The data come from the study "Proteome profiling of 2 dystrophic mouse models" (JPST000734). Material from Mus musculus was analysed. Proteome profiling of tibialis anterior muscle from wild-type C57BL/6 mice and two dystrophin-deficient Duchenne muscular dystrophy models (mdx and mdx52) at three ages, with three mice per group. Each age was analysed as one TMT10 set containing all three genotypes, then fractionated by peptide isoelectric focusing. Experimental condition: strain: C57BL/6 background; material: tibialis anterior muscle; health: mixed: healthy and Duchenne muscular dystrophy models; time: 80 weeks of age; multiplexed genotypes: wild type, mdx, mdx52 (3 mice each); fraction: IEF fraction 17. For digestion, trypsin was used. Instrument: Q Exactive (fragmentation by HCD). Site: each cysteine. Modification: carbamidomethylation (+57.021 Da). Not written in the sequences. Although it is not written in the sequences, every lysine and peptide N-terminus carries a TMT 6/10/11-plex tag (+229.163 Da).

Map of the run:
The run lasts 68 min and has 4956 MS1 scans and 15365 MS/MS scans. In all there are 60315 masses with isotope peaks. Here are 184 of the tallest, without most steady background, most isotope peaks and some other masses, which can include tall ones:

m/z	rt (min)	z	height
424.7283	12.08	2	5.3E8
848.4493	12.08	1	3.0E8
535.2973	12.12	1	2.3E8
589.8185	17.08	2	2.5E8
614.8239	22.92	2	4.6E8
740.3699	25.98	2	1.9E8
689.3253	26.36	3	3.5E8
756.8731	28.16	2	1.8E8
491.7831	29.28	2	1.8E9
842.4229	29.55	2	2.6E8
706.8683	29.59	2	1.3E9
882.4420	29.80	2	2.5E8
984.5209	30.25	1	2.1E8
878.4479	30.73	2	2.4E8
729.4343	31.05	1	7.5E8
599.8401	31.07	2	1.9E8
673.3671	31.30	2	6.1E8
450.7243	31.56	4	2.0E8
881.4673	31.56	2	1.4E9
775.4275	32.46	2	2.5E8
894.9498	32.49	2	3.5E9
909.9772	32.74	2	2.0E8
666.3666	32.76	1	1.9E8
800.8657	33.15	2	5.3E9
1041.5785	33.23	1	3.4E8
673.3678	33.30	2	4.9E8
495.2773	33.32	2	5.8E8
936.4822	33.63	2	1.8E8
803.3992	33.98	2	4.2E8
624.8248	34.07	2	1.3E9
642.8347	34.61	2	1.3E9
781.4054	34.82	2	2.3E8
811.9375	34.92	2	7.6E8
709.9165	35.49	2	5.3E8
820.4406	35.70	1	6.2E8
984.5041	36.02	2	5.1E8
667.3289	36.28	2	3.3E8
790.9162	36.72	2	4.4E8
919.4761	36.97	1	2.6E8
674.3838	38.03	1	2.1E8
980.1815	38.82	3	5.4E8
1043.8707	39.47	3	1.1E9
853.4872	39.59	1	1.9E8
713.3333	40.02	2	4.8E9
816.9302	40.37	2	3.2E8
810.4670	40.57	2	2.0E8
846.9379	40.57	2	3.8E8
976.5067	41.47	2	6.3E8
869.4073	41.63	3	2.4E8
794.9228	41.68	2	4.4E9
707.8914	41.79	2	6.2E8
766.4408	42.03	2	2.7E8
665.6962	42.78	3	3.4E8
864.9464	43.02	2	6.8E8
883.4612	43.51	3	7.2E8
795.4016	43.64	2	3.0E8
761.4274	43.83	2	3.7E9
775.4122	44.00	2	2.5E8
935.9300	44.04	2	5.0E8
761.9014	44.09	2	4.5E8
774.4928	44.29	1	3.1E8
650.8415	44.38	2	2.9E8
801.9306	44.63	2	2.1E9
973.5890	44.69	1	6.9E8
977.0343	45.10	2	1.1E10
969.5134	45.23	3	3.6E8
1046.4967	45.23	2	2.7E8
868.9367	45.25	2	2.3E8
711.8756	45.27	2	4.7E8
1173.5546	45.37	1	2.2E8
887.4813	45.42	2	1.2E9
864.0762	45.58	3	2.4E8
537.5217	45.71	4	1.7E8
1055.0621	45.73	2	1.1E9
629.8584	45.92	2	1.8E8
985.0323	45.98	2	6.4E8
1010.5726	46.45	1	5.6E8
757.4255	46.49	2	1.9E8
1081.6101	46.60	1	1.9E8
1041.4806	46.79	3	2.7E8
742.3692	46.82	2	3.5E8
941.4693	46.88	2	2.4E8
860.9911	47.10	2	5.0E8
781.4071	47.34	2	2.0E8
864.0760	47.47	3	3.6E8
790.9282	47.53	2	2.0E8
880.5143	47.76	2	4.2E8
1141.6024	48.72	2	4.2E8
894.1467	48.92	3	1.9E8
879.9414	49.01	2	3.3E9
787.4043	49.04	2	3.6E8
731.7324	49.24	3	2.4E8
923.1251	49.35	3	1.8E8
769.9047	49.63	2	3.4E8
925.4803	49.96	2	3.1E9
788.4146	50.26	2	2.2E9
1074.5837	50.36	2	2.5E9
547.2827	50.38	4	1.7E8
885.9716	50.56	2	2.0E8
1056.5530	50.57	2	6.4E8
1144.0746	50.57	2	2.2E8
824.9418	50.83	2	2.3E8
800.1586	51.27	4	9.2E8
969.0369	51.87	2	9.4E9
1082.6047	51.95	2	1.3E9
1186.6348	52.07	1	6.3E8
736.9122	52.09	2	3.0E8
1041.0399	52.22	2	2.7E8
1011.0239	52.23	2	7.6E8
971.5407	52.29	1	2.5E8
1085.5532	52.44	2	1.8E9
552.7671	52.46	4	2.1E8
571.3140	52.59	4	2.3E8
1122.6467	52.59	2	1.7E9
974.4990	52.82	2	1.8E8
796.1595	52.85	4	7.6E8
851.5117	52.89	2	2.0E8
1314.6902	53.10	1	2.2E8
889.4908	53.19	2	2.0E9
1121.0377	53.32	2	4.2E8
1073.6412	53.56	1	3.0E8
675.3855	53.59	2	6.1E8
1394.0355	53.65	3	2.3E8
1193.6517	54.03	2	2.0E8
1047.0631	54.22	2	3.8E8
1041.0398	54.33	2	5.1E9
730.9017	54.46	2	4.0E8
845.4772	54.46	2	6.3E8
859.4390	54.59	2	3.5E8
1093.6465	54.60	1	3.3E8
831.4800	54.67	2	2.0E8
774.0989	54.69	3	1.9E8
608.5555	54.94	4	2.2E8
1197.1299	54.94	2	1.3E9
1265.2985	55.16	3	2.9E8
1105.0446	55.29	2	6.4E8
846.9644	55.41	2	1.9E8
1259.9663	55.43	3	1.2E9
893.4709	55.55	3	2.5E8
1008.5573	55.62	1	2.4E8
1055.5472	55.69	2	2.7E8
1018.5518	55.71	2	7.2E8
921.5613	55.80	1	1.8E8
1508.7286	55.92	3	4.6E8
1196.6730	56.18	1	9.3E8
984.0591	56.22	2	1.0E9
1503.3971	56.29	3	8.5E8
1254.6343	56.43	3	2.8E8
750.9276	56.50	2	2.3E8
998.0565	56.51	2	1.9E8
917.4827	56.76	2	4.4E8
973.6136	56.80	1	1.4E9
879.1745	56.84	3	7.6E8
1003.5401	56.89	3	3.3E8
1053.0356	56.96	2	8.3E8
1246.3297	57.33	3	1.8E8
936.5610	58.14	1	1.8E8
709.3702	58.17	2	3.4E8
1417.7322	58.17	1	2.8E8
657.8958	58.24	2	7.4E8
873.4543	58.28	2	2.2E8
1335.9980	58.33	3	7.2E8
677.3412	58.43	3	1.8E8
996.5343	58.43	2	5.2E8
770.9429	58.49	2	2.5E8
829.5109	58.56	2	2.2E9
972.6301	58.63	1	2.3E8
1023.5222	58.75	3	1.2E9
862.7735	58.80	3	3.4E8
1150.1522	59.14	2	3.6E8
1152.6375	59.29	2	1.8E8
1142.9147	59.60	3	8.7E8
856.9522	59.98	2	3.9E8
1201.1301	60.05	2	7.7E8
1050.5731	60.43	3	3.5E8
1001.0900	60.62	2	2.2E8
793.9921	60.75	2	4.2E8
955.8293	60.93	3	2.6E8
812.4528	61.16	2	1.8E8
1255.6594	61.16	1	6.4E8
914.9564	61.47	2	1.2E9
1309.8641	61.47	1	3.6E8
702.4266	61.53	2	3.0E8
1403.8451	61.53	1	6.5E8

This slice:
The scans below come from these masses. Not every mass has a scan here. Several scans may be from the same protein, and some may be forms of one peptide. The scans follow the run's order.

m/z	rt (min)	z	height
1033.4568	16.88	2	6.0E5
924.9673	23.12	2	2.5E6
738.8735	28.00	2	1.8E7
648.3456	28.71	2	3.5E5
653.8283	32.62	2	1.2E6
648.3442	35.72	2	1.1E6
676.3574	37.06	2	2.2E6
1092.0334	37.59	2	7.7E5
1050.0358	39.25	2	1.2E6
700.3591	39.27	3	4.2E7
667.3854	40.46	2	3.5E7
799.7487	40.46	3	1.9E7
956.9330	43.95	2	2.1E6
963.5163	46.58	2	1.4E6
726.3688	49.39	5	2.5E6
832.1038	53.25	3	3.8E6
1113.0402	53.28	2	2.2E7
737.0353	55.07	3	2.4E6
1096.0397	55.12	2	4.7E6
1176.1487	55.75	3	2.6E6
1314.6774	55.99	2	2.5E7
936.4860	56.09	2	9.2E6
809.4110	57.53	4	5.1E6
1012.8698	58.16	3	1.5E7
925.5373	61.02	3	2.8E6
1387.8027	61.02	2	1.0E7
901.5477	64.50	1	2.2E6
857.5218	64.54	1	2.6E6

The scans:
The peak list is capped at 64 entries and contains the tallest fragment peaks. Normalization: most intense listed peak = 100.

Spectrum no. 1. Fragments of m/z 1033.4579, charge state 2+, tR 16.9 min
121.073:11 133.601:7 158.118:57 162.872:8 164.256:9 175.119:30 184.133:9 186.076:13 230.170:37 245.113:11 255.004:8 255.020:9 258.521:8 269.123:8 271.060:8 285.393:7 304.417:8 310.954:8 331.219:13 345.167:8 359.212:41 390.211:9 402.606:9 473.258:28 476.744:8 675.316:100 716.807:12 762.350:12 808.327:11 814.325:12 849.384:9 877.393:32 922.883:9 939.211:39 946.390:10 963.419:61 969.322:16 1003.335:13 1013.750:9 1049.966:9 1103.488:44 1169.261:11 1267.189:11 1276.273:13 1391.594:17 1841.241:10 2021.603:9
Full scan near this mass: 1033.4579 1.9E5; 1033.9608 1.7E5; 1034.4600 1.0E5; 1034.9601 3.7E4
Best candidate: ENSDSSNPENQNMNTR - high, 99%
Fragment ions:
- y1, 175.119
- y3, 390.211
- y7, 877.393
- y9, 1103.488
- y12, 1391.594
- b1, 359.212
- b2, 473.258
- b4, 675.316
- b5, 762.350
- b6, 849.384
- b7, 963.419
- b7-NH3, 946.390
- a1, 331.219
- tag ion, 230.170

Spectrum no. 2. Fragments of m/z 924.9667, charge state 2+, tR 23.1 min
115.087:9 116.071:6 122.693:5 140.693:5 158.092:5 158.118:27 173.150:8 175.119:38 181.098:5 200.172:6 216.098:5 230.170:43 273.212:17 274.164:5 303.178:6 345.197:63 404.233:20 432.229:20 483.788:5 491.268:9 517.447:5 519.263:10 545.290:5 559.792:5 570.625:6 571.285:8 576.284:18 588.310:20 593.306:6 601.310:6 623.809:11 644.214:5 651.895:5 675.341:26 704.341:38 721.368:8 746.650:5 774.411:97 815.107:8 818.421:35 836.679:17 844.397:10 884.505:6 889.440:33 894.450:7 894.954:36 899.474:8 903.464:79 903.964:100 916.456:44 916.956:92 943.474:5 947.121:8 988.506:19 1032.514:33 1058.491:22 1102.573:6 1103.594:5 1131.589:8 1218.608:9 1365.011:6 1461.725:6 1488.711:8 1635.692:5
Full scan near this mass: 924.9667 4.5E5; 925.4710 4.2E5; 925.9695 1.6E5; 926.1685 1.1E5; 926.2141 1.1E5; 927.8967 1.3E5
Best candidate: DSSGQ(deam)RVDVSPTSQR - fairly high, 90%
Fragment ions:
- y1, 175.119
- y2, 303.178
- y5, 588.310
- y6, 675.341
- y7, 774.411
- y8, 889.440
- y9, 988.506
- b1, 345.197
- b2, 432.229
- b3, 519.263
- b4, 576.284
- y1-NH3, 158.092
- y5-NH3, 571.285
- b6-NH3, 844.397
- b7-NH3, 943.474
- b8-NH3, 1058.491
- a2, 404.233
- a3, 491.268
- precursor-NH3^2, 916.456
- tag ion, 230.170
- precursor-NH3^2 iso1, 916.956

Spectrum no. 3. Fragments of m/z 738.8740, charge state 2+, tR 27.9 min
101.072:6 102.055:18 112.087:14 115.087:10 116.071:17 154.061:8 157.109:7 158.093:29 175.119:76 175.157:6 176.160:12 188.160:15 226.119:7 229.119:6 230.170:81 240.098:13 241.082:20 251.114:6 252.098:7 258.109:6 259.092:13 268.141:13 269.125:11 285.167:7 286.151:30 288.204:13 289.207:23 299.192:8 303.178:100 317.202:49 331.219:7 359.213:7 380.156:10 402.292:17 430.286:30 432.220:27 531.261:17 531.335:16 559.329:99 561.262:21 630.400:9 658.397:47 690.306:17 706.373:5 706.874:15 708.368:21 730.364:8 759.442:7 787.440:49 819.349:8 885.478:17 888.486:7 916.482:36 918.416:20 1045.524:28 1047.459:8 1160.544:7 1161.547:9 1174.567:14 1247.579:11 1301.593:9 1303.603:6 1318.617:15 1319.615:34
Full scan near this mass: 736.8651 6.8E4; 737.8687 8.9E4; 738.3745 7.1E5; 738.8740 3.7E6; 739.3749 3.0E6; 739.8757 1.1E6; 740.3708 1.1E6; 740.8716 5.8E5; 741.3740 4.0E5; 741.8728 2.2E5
Best candidate: SLEVEEEEQR - high, 99%
Fragment ions:
- y1, 175.119
- y2, 303.178
- y3, 432.220
- y4, 561.262
- y5, 690.306
- y6, 819.349
- y7, 918.416
- y8, 1047.459
- y9, 1160.544
- b1, 317.202
- b2, 430.286
- b3, 559.329
- b4, 658.397
- b5, 787.440
- b6, 916.482
- b7, 1045.524
- b8, 1174.567
- y1-H2O, 157.109
- y1-NH3, 158.093
- y2-H2O, 285.167
- y2-NH3, 286.151
- a1, 289.207
- a2, 402.292
- a3, 531.335
- a4, 630.400
- a5, 759.442
- a6, 888.486
- precursor-NH3^2, 730.364
- internal-EV, 229.119
- internal-EQ-H2O, 240.098
- internal-EE-H2O, 241.082
- internal-EQ, 258.109
- internal-EE, 259.092
- immonium Q, 101.072
- immonium E, 102.055
- immonium R-NH3, 112.087
- tag ion, 230.170
- y9 iso1, 1161.547

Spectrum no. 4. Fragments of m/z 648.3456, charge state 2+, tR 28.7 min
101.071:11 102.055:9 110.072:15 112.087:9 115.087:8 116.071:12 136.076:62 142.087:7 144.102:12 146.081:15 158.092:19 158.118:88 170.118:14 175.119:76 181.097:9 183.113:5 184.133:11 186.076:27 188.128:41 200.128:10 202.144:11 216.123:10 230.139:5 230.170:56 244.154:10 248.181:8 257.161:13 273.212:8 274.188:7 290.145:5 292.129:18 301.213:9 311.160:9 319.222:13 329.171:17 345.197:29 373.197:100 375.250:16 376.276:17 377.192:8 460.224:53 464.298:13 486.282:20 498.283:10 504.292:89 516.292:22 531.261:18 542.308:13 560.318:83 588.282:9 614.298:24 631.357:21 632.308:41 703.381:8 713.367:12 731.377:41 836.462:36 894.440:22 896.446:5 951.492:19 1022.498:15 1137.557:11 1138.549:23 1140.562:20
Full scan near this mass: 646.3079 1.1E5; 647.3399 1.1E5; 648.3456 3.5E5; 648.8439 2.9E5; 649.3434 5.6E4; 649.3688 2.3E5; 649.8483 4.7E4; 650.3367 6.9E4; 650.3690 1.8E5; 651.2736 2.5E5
Best candidate: DDATVYQVR - high, 99%
Fragment ions:
- y1, 175.119
- y2, 274.188
- y7, 836.462
- y8, 951.492
- b1, 345.197
- b2, 460.224
- b3, 531.261
- b4, 632.308
- b5, 731.377
- b6, 894.440
- b7, 1022.498
- y1-NH3, 158.092
- y2-NH3, 257.161
- b4-H2O, 614.298
- b5-H2O, 713.367
- a5, 703.381
- immonium Q, 101.071
- immonium R-NH3, 112.087
- immonium Y, 136.076
- tag ion, 230.170

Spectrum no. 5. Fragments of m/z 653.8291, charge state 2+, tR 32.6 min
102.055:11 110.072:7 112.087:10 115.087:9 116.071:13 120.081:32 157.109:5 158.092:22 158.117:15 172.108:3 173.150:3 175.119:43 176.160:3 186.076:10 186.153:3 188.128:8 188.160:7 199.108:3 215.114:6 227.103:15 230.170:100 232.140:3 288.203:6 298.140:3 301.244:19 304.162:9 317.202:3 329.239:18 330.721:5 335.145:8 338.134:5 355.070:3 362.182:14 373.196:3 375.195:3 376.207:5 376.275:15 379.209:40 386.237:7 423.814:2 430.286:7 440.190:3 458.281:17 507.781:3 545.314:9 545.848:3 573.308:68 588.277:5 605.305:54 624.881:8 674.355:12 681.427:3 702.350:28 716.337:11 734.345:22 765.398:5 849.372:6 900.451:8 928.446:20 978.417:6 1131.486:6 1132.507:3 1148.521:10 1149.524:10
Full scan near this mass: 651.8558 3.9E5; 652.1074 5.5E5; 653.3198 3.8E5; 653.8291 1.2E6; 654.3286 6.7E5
Best candidate: VEDEPEFGR - high, 99%
Fragment ions:
- y1, 175.119
- y2, 232.140
- y3, 379.209
- y5, 605.305
- y6, 734.345
- y7, 849.372
- y8, 978.417
- b1, 329.239
- b2, 458.281
- b3, 573.308
- b4, 702.350
- b6, 928.446
- y1-H2O, 157.109
- y1-NH3, 158.092
- y2-NH3, 215.114
- y3-NH3, 362.182
- y5-NH3, 588.277
- y6-H2O, 716.337
- a1, 301.244
- a2, 430.286
- a3, 545.314
- a4, 674.355
- a6, 900.451
- internal-EP-CO, 199.108
- internal-EP, 227.103
- immonium E, 102.055
- immonium R-NH3, 112.087
- immonium F, 120.081
- tag ion, 230.170

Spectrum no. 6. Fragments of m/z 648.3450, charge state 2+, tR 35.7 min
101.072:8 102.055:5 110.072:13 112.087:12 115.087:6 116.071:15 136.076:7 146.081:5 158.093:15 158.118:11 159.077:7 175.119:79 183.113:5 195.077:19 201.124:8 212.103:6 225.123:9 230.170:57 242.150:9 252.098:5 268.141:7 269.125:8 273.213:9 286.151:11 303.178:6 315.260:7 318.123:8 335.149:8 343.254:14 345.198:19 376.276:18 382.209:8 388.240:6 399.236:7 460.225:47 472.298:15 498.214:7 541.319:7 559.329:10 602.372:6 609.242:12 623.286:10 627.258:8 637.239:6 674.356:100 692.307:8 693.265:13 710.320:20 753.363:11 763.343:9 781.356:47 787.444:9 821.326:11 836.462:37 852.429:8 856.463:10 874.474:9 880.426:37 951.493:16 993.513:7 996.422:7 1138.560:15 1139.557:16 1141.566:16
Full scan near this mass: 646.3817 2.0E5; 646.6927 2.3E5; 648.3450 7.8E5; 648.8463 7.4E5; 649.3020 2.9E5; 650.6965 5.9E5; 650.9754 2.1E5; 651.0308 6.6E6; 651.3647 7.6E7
Best candidate: DDYSAVLQR - high, 99%
Fragment ions:
- y1, 175.119
- y2, 303.178
- y7, 836.462
- y8, 951.493
- b1, 345.198
- b2, 460.225
- b3, 623.286
- b4, 710.320
- b5, 781.356
- b6, 880.426
- b7, 993.513
- y1-NH3, 158.093
- y2-NH3, 286.151
- y3-NH3, 399.236
- b4-H2O, 692.307
- b5-H2O, 763.343
- a5, 753.363
- a6, 852.429
- immonium Q, 101.072
- immonium R-NH3, 112.087
- immonium Y, 136.076
- tag ion, 230.170

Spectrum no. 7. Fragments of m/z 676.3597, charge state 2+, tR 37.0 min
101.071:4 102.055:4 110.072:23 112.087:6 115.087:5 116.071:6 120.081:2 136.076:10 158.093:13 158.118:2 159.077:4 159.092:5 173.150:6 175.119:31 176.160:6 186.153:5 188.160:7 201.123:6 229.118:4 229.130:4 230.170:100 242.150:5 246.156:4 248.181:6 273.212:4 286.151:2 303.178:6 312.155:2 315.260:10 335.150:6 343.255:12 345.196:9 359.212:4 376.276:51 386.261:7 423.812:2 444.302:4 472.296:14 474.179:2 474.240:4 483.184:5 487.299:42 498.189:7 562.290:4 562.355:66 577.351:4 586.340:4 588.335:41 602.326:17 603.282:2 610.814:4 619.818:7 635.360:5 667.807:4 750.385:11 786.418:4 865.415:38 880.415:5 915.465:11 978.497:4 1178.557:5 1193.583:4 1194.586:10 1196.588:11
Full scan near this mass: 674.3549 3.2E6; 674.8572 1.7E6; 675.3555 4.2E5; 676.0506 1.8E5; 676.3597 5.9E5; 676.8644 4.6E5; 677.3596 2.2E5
Best candidate: LEYDDIQAR - high, 99%
Fragment ions:
- y1, 175.119
- y2, 246.156
- y4, 487.299
- y5, 602.326
- y7, 880.415
- b1, 343.255
- b2, 472.296
- b3, 635.360
- b4, 750.385
- b5, 865.415
- b6, 978.497
- y1-NH3, 158.093
- y2-NH3, 229.130
- a1, 315.260
- a2, 444.302
- immonium Q, 101.071
- immonium E, 102.055
- immonium R-NH3, 112.087
- immonium Y, 136.076
- tag ion, 230.170

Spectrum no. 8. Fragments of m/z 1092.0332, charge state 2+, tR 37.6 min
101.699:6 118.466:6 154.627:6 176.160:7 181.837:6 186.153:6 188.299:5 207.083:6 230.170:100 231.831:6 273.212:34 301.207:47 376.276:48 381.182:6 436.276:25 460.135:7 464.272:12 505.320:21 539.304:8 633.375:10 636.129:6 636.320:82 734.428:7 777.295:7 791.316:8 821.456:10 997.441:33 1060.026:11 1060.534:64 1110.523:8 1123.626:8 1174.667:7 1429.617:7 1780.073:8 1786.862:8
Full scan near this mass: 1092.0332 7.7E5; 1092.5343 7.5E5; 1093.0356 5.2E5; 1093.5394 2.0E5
Best candidate: AYGDM(ox)YDLSTSTQEK - high, 99%
Fragment ions:
- y1, 376.276
- y2, 505.320
- y3, 633.375
- y4, 734.428
- y5, 821.456
- b1, 301.207
- b2, 464.272
- b4, 636.320
- b7-CH4SO, 997.441
- a1, 273.212
- a2, 436.276
- tag ion, 230.170

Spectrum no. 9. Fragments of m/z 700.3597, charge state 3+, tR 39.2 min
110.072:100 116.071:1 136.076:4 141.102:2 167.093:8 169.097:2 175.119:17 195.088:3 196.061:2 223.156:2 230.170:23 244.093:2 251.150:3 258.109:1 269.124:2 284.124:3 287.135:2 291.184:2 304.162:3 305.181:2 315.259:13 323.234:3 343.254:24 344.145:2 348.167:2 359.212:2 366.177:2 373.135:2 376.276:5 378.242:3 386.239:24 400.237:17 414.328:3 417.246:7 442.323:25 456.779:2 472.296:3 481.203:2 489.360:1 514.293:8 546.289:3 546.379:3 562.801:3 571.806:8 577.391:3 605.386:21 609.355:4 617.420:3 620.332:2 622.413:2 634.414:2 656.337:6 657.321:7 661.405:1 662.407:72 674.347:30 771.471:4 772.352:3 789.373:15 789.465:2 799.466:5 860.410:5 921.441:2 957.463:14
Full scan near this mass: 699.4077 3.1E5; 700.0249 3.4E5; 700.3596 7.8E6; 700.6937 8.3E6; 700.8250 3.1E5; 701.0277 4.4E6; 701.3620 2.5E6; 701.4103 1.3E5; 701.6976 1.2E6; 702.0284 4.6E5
Best candidate: IVYGHLDDPAN(deam)QEIER - high, 99%
Fragment ions:
- y1, 175.119
- y2, 304.162
- y3, 417.246
- y4, 546.289
- y5, 674.347
- y6, 789.373
- y7, 860.410
- y8, 957.463
- b1, 343.254
- b2, 442.323
- b3, 605.386
- b4, 662.407
- b5, 799.466
- b5^2, 400.237
- b6^2, 456.779
- b7^2, 514.293
- b8^2, 571.806
- b9^2, 620.332
- y2-NH3, 287.135
- y5-H2O, 656.337
- y5-NH3, 657.321
- y6-NH3, 772.352
- b8-H2O^2, 562.801
- a1, 315.259
- a2, 414.328
- a3, 577.391
- a4, 634.414
- a5, 771.471
- internal-PA-CO, 141.102
- internal-GH-CO, 167.093
- internal-PA, 169.097
- internal-GH, 195.088
- internal-HL-CO, 223.156
- internal-N(deam)Q, 244.093
- internal-HL, 251.150
- internal-QE, 258.109
- internal-DPA, 284.124
- internal-LDD, 344.145
- internal-HLD, 366.177
- internal-N(deam)QE, 373.135
- internal-HLDD, 481.203
- immonium H, 110.072
- immonium Y, 136.076
- tag ion, 230.170

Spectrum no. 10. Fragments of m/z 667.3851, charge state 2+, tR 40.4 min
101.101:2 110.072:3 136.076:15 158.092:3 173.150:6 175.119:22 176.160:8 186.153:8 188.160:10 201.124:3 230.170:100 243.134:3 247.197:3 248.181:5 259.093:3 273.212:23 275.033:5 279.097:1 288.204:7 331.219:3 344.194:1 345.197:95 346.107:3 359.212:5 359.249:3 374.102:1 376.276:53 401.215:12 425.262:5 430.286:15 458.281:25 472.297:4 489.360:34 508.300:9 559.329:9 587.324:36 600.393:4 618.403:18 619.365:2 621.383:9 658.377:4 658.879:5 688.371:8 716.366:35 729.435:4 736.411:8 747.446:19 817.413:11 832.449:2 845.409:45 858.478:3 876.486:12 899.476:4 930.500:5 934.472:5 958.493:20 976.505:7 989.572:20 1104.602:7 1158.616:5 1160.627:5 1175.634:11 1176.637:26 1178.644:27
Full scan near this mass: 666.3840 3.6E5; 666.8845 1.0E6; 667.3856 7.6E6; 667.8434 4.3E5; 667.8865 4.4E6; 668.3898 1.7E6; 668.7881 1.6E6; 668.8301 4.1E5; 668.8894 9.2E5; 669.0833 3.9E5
Best candidate: unassigned

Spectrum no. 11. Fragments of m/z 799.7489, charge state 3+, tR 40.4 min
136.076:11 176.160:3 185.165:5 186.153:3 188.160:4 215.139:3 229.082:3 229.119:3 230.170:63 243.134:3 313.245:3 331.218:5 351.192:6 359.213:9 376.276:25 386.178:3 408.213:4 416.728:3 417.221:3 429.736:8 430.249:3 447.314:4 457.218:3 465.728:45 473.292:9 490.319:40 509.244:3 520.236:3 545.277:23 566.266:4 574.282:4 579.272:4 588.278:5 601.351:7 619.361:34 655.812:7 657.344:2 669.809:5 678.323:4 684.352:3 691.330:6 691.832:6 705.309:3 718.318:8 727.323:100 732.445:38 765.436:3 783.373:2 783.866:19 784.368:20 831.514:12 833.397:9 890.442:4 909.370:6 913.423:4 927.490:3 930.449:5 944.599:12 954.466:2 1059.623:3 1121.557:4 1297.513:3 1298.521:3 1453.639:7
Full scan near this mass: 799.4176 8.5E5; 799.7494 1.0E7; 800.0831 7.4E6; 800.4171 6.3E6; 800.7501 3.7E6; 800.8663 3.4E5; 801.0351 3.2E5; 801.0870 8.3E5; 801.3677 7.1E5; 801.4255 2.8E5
Best candidate: EADRNDSGTYDLVLENK - high, 99%
Fragment ions:
- y1, 376.276
- y2, 490.319
- y3, 619.361
- y4, 732.445
- y5, 831.514
- y6, 944.599
- y7, 1059.623
- b1, 359.213
- b2, 430.249
- b3, 545.277
- b4^2, 351.192
- b5^2, 408.213
- b6, 930.449
- b6^2, 465.728
- b7^2, 509.244
- b9^2, 588.278
- b10^2, 669.809
- b11, 1453.639
- b11^2, 727.323
- b12^2, 783.866
- b13^2, 833.397
- b15^2, 954.466
- y2-NH3, 473.292
- y3-H2O, 601.351
- b4-NH3, 684.352
- b6-NH3, 913.423
- b6-NH3^2, 457.218
- b9-H2O^2, 579.272
- b11-H2O^2, 718.318
- a1, 331.218
- internal-LE-CO, 215.139
- internal-DL, 229.119
- internal-LE, 243.134
- internal-DRN, 386.178
- immonium Y, 136.076
- tag ion, 230.170
- b12^2 iso1, 784.368

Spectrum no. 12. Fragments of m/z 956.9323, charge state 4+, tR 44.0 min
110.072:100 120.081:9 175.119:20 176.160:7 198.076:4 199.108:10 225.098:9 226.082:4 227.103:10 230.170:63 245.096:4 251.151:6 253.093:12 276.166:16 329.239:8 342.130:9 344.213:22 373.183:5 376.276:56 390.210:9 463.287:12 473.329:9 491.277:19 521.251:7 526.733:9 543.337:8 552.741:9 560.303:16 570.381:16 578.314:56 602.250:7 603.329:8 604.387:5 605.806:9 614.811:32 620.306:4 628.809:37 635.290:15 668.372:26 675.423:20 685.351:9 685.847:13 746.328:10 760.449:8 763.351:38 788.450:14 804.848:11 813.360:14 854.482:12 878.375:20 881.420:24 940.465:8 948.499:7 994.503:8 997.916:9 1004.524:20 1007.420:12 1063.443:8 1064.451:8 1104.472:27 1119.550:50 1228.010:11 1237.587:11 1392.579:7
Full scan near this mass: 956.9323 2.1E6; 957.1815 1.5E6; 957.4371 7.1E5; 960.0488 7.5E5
Best candidate: NFSPLTDDHLFQADRENSDSSNPEN(deam)QNMNTR as its M+1 isotope - fairly high, 90%
Fragment ions:
- y1, 175.119
- y2, 276.166
- y3, 390.210
- y4, 521.251
- y5, 635.290
- y6, 763.351
- y7, 878.375
- y8, 1007.420
- y9, 1104.472
- y9^2, 552.741
- y12, 1392.579
- y21^2, 1228.010
- b1, 344.213
- b2, 491.277
- b3, 578.314
- b5, 788.450
- b7, 1004.524
- b8, 1119.550
- b9^2, 628.809
- b10^2, 685.351
- y3-NH3, 373.183
- y6-NH3, 746.328
- b3-H2O, 560.303
- a2, 463.287
- internal-PE-CO, 199.108
- internal-DH-CO, 225.098
- internal-PE, 227.103
- internal-HL, 251.151
- internal-DH, 253.093
- internal-PEN(deam), 342.130
- immonium H, 110.072
- immonium F, 120.081
- tag ion, 230.170
- b10^2 iso1, 685.847

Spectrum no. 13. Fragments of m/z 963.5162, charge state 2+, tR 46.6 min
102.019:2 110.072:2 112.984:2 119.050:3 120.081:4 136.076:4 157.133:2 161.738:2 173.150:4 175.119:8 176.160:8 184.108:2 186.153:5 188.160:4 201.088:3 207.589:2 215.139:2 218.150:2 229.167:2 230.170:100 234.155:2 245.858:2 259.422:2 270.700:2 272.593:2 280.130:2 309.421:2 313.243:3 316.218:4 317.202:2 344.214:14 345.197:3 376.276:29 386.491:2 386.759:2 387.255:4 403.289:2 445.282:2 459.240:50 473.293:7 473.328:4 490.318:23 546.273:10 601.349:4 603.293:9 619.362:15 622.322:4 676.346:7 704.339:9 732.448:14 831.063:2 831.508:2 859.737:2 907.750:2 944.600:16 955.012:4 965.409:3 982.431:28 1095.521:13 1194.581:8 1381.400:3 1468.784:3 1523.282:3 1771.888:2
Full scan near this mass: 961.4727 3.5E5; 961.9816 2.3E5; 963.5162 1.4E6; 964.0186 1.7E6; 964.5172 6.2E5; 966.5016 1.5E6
Compared with scan 11, the neutral mass is about 471.21 Da lighter. Shared peaks include that scan's y1, y2, y3, y4, y5 and y6. Shifted by that mass: that scan's b6 to 459.240 (b2 here), b11 to 982.431 (b7 here).
Best candidate: NDSGTYDLVLENK - high, 99%
Fragment ions:
- y1, 376.276
- y2, 490.318
- y3, 619.362
- y4, 732.448
- y5, 831.508
- y6, 944.600
- b1, 344.214
- b2, 459.240
- b3, 546.273
- b4, 603.293
- b5, 704.339
- b7, 982.431
- b8, 1095.521
- b9, 1194.581
- y2-NH3, 473.293
- y3-H2O, 601.349
- b7-NH3, 965.409
- a1, 316.218
- a5, 676.346
- precursor-NH3^2, 955.012
- immonium Y, 136.076
- tag ion, 230.170

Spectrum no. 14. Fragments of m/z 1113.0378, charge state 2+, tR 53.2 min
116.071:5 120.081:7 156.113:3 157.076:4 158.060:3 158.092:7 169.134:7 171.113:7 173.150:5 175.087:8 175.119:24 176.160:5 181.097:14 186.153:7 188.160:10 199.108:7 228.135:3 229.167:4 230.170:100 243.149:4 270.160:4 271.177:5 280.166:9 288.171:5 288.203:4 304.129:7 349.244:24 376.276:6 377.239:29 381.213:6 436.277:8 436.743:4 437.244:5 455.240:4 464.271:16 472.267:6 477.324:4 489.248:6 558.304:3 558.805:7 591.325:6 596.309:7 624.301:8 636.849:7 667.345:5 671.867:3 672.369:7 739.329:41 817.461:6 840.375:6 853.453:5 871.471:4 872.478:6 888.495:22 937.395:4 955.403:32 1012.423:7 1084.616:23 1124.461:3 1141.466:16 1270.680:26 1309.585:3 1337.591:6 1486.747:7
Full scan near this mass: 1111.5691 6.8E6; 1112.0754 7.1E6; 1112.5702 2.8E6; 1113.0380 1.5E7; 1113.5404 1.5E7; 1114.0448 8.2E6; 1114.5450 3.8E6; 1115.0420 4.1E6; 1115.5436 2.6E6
Best candidate: FSCDTDGEPVPTVTW(ox)LR - medium, 70%
Fragment ions:
- y1, 175.119
- y2, 288.203
- y4, 591.325
- y7, 888.495
- y9, 1084.616
- y11, 1270.680
- y13, 1486.747
- b1, 377.239
- b2, 464.271
- b3, 624.301
- b4, 739.329
- b5, 840.375
- b6, 955.403
- b7, 1012.423
- b8, 1141.466
- b10, 1337.591
- y1-NH3, 158.092
- y2-NH3, 271.177
- y3-H2O, 472.267
- y7-NH3, 871.471
- b6-H2O, 937.395
- a1, 349.244
- a2, 436.277
- a3, 596.309
- internal-PT-CO, 171.113
- internal-PT-H2O, 181.097
- internal-PT, 199.108
- internal-TW(ox), 304.129
- immonium F, 120.081
- tag ion, 230.170

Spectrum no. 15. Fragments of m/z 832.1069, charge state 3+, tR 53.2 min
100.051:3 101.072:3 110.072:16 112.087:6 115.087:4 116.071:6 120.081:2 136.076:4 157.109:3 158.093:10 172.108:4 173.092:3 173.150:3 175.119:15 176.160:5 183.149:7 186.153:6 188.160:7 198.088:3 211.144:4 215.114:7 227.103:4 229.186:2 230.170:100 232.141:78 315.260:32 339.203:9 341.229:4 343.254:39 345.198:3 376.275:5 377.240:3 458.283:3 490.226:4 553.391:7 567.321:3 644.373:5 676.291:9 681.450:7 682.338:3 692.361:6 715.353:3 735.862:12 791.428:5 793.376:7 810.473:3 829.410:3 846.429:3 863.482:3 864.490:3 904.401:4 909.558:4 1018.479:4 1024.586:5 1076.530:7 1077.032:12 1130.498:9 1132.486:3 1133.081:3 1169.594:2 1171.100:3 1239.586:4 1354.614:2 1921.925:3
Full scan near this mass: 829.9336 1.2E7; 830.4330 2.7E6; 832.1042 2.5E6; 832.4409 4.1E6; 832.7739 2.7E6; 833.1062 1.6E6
Best candidate: LPLQLDDAIRPEVEGEE(me)DGR - medium, 70% or LPLQLDDAIRPEVEGEED(me)GR - very low, 15%
Fragment ions, assuming the first:
- y1, 175.119
- y2, 232.141
- y4, 490.226
- y6, 676.291
- y8, 904.401
- y10, 1130.498
- y13^2, 735.862
- y14^2, 793.376
- y19^2, 1076.530
- b1, 343.254
- b3, 553.391
- b4, 681.450
- b6, 909.558
- b7, 1024.586
- y1-H2O, 157.109
- y1-NH3, 158.093
- y2-NH3, 215.114
- a1, 315.260
- internal-PL-CO, 183.149
- internal-PL, 211.144
- internal-PE, 227.103
- internal-PLQ, 339.203
- internal-AIR, 341.229
- internal-PLQLDD, 682.338
- immonium Q, 101.072
- immonium R-NH3, 112.087
- tag ion, 230.170
- y19^2 iso1, 1077.032

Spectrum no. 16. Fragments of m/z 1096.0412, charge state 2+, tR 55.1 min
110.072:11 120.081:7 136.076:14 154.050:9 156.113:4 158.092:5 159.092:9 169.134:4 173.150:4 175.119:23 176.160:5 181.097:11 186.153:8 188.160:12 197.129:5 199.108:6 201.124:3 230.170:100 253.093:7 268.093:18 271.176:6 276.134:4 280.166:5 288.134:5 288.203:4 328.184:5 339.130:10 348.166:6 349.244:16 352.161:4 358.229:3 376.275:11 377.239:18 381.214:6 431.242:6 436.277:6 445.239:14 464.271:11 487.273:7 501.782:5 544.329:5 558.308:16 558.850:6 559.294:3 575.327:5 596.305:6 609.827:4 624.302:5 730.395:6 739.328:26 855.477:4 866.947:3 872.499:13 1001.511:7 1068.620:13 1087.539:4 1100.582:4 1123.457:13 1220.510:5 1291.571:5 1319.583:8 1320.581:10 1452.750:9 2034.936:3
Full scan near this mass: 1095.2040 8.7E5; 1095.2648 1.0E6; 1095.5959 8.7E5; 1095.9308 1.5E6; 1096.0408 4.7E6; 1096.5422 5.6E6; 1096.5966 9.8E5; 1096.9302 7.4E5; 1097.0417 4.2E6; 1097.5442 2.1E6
Best candidate: FSCDTD(-h2o)GEPVPTVTWLR - medium, 65% or FSCDT(-h2o)DGEPVPTVTWLR - very low, 10% or FSCDTDGE(-h2o)PVPTVTWLR - very low, 10%
Fragment ions, assuming the first:
- y1, 175.119
- y2, 288.203
- y4, 575.327
- y7, 872.499
- y9, 1068.620
- y13, 1452.750
- b1, 377.239
- b2, 464.271
- b3, 624.302
- b4, 739.328
- b8, 1123.457
- b9, 1220.510
- b10, 1319.583
- y1-NH3, 158.092
- y2-NH3, 271.176
- y4-NH3, 558.308
- y7-NH3, 855.477
- a1, 349.244
- a2, 436.277
- a3, 596.305
- immonium F, 120.081
- immonium W, 159.092
- tag ion, 230.170
- b10 iso1, 1320.581

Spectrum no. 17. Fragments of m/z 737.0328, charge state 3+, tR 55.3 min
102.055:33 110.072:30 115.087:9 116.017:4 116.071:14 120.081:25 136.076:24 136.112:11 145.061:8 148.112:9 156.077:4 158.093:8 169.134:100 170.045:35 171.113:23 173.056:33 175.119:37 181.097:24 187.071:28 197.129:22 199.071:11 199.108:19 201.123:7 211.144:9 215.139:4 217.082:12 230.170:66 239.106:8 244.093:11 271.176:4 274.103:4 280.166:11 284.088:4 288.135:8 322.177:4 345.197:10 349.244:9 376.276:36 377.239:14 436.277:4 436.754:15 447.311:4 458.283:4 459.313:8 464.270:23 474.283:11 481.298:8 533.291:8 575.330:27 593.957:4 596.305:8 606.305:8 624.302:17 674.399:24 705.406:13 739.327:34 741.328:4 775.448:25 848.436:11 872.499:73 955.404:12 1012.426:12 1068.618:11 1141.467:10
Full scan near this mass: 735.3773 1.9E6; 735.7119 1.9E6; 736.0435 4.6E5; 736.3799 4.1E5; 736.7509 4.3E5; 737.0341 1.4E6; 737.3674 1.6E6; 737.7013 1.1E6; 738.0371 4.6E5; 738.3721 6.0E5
Best candidate: FSCDTDGEPVPTVTWLR - high, 99%
Fragment ions:
- y1, 175.119
- y3, 474.283
- y4, 575.330
- y5, 674.399
- y6, 775.448
- y7, 872.499
- y7^2, 436.754
- y9, 1068.618
- b1, 377.239
- b2, 464.270
- b3, 624.302
- b4, 739.327
- b6, 955.404
- b7, 1012.426
- b8, 1141.467
- y1-NH3, 158.093
- y2-NH3, 271.176
- a1, 349.244
- a2, 436.277
- a3, 596.305
- internal-TDG, 274.103
- immonium E, 102.055
- immonium F, 120.081
- tag ion, 230.170

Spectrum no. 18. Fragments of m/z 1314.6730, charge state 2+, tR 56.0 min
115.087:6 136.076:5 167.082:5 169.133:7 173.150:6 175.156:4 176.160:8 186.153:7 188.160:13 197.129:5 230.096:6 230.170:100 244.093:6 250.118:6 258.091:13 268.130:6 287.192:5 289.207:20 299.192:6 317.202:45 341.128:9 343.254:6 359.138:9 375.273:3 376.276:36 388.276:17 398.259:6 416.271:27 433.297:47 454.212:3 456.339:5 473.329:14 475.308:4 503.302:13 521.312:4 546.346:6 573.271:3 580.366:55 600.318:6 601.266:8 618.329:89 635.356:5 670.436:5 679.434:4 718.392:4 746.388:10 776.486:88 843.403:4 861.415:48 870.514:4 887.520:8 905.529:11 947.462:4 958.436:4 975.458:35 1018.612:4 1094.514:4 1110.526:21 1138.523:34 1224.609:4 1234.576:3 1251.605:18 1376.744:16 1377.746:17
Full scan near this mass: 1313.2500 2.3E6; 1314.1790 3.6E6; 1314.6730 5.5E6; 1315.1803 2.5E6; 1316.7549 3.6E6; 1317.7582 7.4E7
Best candidate: SVSDQDNYIPCTLEPVFGK as its M+1 isotope - high, 99%
Fragment ions:
- y1, 376.276
- y2, 433.297
- y3, 580.366
- y4, 679.434
- y5, 776.486
- y6, 905.529
- y7, 1018.612
- y10, 1376.744
- b1, 317.202
- b2, 416.271
- b3, 503.302
- b4, 618.329
- b5, 746.388
- b6, 861.415
- b7, 975.458
- b8, 1138.523
- b9, 1251.605
- y6-H2O, 887.520
- b2-H2O, 398.259
- b4-H2O, 600.318
- b6-H2O, 843.403
- b7-NH3, 958.436
- b9-NH3, 1234.576
- a1, 289.207
- a2, 388.276
- a3, 475.308
- a5, 718.392
- a7, 947.462
- a8, 1110.526
- internal-PV-CO, 169.133
- internal-PV, 197.129
- internal-PC-CO, 230.096
- internal-DQ, 244.093
- internal-PC, 258.091
- internal-PCT-H2O, 341.128
- internal-PCT, 359.138
- internal-PCTLE, 601.266
- immonium Y, 136.076
- tag ion, 230.170
- y10 iso1, 1377.746

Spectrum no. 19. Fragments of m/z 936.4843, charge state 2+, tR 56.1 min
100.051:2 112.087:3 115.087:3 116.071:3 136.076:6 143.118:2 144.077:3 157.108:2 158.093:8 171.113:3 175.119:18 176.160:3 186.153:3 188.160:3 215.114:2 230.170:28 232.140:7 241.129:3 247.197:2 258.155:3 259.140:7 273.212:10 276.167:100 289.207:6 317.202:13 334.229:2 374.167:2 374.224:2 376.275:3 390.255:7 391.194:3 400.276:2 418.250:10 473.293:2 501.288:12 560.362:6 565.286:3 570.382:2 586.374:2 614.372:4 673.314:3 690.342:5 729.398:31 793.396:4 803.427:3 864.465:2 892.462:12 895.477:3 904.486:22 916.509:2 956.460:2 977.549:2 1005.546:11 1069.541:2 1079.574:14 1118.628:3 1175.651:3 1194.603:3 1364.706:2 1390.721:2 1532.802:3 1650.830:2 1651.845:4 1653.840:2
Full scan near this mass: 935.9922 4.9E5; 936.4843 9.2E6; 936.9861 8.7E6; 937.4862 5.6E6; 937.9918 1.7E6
Best candidate: STM(ox)IN(deam)YLLGLEDTR - high, 99%
Fragment ions:
- y1, 175.119
- y2, 276.167
- y3, 391.194
- y6, 690.342
- y7, 803.427
- y8, 916.509
- y9, 1079.574
- y10, 1194.603
- b1, 317.202
- b2, 418.250
- b3, 565.286
- b5, 793.396
- b6, 956.460
- b7, 1069.541
- y1-H2O, 157.108
- y1-NH3, 158.093
- y2-H2O, 258.155
- y2-NH3, 259.140
- y3-NH3, 374.167
- y6-NH3, 673.314
- y12-CH4SO, 1390.721
- b3-CH4SO, 501.288
- b4-CH4SO, 614.372
- b5-CH4SO, 729.398
- b6-CH4SO, 892.462
- b7-CH4SO, 1005.546
- b8-CH4SO, 1118.628
- b9-CH4SO, 1175.651
- b12-CH4SO, 1532.802
- a1, 289.207
- a2, 390.255
- precursor-CH4SO^2, 904.486
- internal-LG-CO, 143.118
- internal-LG, 171.113
- immonium R-NH3, 112.087
- immonium Y, 136.076
- tag ion, 230.170

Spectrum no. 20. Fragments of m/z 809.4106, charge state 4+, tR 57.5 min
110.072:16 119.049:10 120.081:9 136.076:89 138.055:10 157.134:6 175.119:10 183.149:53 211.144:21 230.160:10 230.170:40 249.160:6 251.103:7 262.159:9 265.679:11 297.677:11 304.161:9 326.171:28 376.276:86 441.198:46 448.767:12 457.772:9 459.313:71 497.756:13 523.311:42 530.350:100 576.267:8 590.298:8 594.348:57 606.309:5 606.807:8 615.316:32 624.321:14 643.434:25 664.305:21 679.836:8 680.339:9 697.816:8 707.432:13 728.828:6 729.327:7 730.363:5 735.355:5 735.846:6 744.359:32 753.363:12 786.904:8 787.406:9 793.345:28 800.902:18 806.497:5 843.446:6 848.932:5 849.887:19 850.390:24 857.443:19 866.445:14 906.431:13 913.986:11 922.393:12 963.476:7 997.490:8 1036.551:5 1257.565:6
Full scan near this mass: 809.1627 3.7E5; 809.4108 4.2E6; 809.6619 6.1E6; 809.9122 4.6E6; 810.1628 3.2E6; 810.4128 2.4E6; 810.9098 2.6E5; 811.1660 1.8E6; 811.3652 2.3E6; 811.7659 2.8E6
Best candidate: RRS(ph)LGDMSDEELLLPIDDYLAM(ox)K - medium, 75% or RRSLGDMS(ph)DEELLLPIDDYLAM(ox)K - very low, 10%
Fragment ions, assuming the first:
- y1, 376.276
- y2, 523.311
- y2^2, 262.159
- y3, 594.348
- y3^2, 297.677
- y4, 707.432
- b6^2, 497.756
- b9^2, 664.305
- b10^2, 728.828
- b11^2, 793.345
- b12^2, 849.887
- b13^2, 906.431
- y2-CH4SO, 459.313
- y2-CH4SO^2, 230.160
- y3-CH4SO, 530.350
- y3-CH4SO^2, 265.679
- y4-CH4SO, 643.434
- y5-CH4SO, 806.497
- y7-CH4SO, 1036.551
- b6-H3PO4^2, 448.767
- b9-H3PO4^2, 615.316
- b10-H3PO4^2, 679.836
- b11-H3PO4^2, 744.359
- b12-H3PO4^2, 800.902
- b13-H3PO4^2, 857.443
- b14-H3PO4^2, 913.986
- internal-LP-CO, 183.149
- internal-LP, 211.144
- internal-PID, 326.171
- internal-PIDD, 441.198
- immonium Y, 136.076
- tag ion, 230.170
- b10-H3PO4^2 iso1, 680.339
- b10^2 iso1, 729.327
- b12^2 iso1, 850.390

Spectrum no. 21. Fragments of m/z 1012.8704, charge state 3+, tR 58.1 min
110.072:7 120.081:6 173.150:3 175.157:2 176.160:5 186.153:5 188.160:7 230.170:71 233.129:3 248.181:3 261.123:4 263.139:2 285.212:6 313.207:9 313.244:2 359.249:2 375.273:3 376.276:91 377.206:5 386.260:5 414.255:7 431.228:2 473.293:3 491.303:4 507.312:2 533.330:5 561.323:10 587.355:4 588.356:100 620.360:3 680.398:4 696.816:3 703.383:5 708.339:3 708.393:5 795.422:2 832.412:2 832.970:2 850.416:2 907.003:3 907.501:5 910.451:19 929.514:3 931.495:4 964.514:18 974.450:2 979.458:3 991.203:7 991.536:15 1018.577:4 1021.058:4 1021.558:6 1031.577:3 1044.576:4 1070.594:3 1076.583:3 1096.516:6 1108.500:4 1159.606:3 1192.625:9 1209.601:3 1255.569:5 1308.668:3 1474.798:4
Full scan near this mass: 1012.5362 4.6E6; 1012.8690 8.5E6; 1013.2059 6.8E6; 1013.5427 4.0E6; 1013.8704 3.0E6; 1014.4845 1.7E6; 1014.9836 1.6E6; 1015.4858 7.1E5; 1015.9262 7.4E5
Best candidate: M(ox)TFFSDGELVFKDIVEDPDK as its M+1 isotope - high, 99%
Fragment ions:
- y1, 376.276
- y2, 491.303
- y3, 588.356
- y4, 703.383
- y6, 931.495
- y7, 1044.576
- y8, 1159.606
- y14^2, 1031.577
- b1, 377.206
- b6, 974.450
- y1-NH3, 359.249
- y2-H2O, 473.293
- b2-CH4SO, 414.255
- b3-CH4SO, 561.323
- b4-CH4SO, 708.393
- b5-CH4SO, 795.422
- b6-CH4SO, 910.451
- b8-CH4SO, 1096.516
- b9-CH4SO, 1209.601
- b10-CH4SO, 1308.668
- precursor-CH4SO^3, 991.203
- internal-FKD, 620.360
- immonium F, 120.081
- tag ion, 230.170
- precursor-CH4SO^3 iso1, 991.536

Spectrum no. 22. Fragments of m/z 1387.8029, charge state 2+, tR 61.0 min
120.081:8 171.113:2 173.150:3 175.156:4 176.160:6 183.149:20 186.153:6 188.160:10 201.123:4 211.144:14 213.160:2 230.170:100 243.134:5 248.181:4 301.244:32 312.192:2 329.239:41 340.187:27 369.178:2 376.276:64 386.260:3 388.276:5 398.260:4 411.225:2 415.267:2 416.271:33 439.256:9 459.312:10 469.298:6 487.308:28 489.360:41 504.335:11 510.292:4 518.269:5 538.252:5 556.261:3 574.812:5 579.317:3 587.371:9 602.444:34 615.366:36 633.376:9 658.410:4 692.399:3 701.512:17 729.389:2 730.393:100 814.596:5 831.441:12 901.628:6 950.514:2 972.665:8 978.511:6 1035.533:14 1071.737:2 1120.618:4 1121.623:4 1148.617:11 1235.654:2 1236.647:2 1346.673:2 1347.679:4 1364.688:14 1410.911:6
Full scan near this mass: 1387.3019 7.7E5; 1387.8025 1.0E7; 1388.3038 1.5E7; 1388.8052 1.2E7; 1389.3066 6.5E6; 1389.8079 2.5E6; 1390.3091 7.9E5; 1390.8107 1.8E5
Best candidate: VSAQN(deam)TFGISEPLEVASIVIIK - high, 98%
Fragment ions:
- y1, 376.276
- y2, 489.360
- y3, 602.444
- y4, 701.512
- y5, 814.596
- y6, 901.628
- y7, 972.665
- y8, 1071.737
- y11, 1410.911
- b1, 329.239
- b2, 416.271
- b3, 487.308
- b4, 615.366
- b5, 730.393
- b6, 831.441
- b7, 978.511
- b8, 1035.533
- b9, 1148.617
- b10, 1235.654
- b11, 1364.688
- b2-H2O, 398.260
- b3-H2O, 469.298
- b11-H2O, 1346.673
- a1, 301.244
- a2, 388.276
- a3, 459.312
- a4, 587.371
- a7, 950.514
- a9, 1120.618
- internal-GI, 171.113
- internal-PL-CO, 183.149
- internal-IS, 201.123
- internal-PL, 211.144
- internal-IV, 213.160
- internal-LE, 243.134
- internal-EPL, 340.187
- internal-PLEV, 439.256
- internal-PLEVA, 510.292
- immonium F, 120.081
- tag ion, 230.170
- a9 iso1, 1121.623
- b10 iso1, 1236.647

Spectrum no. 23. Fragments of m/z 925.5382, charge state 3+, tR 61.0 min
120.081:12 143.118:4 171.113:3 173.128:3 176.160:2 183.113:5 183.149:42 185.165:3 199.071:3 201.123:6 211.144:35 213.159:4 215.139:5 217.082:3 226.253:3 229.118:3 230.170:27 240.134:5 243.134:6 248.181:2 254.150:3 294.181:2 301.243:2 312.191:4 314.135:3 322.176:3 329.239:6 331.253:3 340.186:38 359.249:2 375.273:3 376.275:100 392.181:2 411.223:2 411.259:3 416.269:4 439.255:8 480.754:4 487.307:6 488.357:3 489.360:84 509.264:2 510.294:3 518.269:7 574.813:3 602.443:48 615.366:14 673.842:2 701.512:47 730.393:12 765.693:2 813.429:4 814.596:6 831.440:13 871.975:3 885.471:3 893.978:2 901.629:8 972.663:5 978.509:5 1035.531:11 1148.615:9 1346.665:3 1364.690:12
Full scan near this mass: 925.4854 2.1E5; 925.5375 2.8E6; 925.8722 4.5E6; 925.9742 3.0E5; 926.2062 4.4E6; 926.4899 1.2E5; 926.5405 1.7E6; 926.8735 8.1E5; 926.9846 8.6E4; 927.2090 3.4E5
Same neutral mass as scan 22, at another charge and at about the same time. The peaks in common include scan 22's b11, y1, y2, y3, y4, y5, y6 and y7.
Best candidate: VSAQN(deam)TFGISEPLEVASIVIIK - high, 99%
Fragment ions:
- y1, 376.275
- y2, 489.360
- y3, 602.443
- y4, 701.512
- y5, 814.596
- y6, 901.629
- y7, 972.663
- b1, 329.239
- b2, 416.269
- b3, 487.307
- b4, 615.366
- b5, 730.393
- b6, 831.440
- b7, 978.509
- b8, 1035.531
- b9, 1148.615
- b11, 1364.690
- y1-NH3, 359.249
- b6-H2O, 813.429
- a1, 301.243
- internal-GI-CO, 143.118
- internal-GI, 171.113
- internal-IS-CO, 173.128
- internal-IS-H2O, 183.113
- internal-PL-CO, 183.149
- internal-IV-CO, 185.165
- internal-N(deam)T-H2O, 199.071
- internal-IS, 201.123
- internal-PL, 211.144
- internal-IV, 213.159
- internal-LE-CO, 215.139
- internal-N(deam)T, 217.082
- internal-EV, 229.118
- internal-LE, 243.134
- internal-SEP, 314.135
- internal-EPL-H2O, 322.176
- internal-EPL, 340.186
- internal-PLEV, 439.255
- internal-PLEVA, 510.294
- immonium F, 120.081
- tag ion, 230.170

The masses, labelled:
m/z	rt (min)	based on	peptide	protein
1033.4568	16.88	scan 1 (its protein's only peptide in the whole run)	ENSDSSNPENQNMNTR	Ppp1r3a (rests on one peptide)
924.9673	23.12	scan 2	DSSGQ(deam)RVDVSPTSQR	Aco2
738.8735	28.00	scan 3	SLEVEEEEQR	Nes
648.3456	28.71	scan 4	DDATVYQVR	Ttn
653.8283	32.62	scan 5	VEDEPEFGR	Nes
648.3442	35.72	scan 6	DDYSAVLQR	Srl
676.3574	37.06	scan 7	LEYDDIQAR	Ttn
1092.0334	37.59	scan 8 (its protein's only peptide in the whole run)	AYGDM(ox)YDLSTSTQEK	Rmdn2 (rests on one peptide)
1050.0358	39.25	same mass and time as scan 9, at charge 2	IVYGHLDDPAN(deam)QEIER	Aco2
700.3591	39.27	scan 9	IVYGHLDDPAN(deam)QEIER	Aco2
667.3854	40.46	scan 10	not assigned	-
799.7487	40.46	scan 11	EADRNDSGTYDLVLENK	Ttn
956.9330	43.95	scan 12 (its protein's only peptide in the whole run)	NFSPLTDDHLFQADRENSDSSNPEN(deam)QNMNTR as its M+1 isotope	Ppp1r3a (rests on one peptide)
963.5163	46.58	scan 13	NDSGTYDLVLENK	Ttn
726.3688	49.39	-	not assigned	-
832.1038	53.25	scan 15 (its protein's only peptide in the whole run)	LPLQLDDAIRPEVEGEE(me)DGR (site uncertain)	Dars1 (rests on one peptide)
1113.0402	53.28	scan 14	FSCDTDGEPVPTVTW(ox)LR (uncertain)	Ttn, if the peptide is right
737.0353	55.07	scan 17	FSCDTDGEPVPTVTWLR	Ttn
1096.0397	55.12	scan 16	FSCDTD(-h2o)GEPVPTVTWLR (site uncertain)	Ttn
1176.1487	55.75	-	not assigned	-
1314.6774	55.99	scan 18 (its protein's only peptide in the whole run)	SVSDQDNYIPCTLEPVFGK as its M+1 isotope	Dysf (rests on one peptide)
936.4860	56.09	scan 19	STM(ox)IN(deam)YLLGLEDTR	Srl
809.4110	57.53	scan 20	RRS(ph)LGDMSDEELLLPIDDYLAM(ox)K (site uncertain)	Ttn
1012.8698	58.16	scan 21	M(ox)TFFSDGELVFKDIVEDPDK as its M+1 isotope	Srl
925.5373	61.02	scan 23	VSAQN(deam)TFGISEPLEVASIVIIK	Ttn
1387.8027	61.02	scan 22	VSAQN(deam)TFGISEPLEVASIVIIK	Ttn
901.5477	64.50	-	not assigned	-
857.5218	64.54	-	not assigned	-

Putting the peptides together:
- Scans 1 and 12: 2 peptides of Protein phosphatase 1 regulatory subunit 3A (Ppp1r3a, Q99MR9). These scans cover residues 597-627 of its 1089 residues.
- Scans 2 and 9: 2 peptides of Aconitate hydratase, mitochondrial (Aco2, Q99KI0). These scans cover residues 69-84 and 550-564 of its 780 residues.
- Scans 3 and 5: 2 peptides of Nestin (Nes, Q6P5H2). These scans cover residues 862-871 and 1516-1524 of its 1864 residues.
- Scans 4, 7, 11, 13, 16, 17, 20, 22 and 23: 7 peptides of Titin (Ttn, A2ASS6). These scans cover residues 31985-32001, 32024-32032, 32587-32608, 32784-32792, 33873-33895 and 34369-34385 of its 35213 residues. Scan 14 may belong here too.
- Scans 6, 19 and 21: 3 peptides of Sarcalumenin (Srl, Q7TQ48). These scans cover residues 50-58, 106-119 and 357-376 of its 472 residues.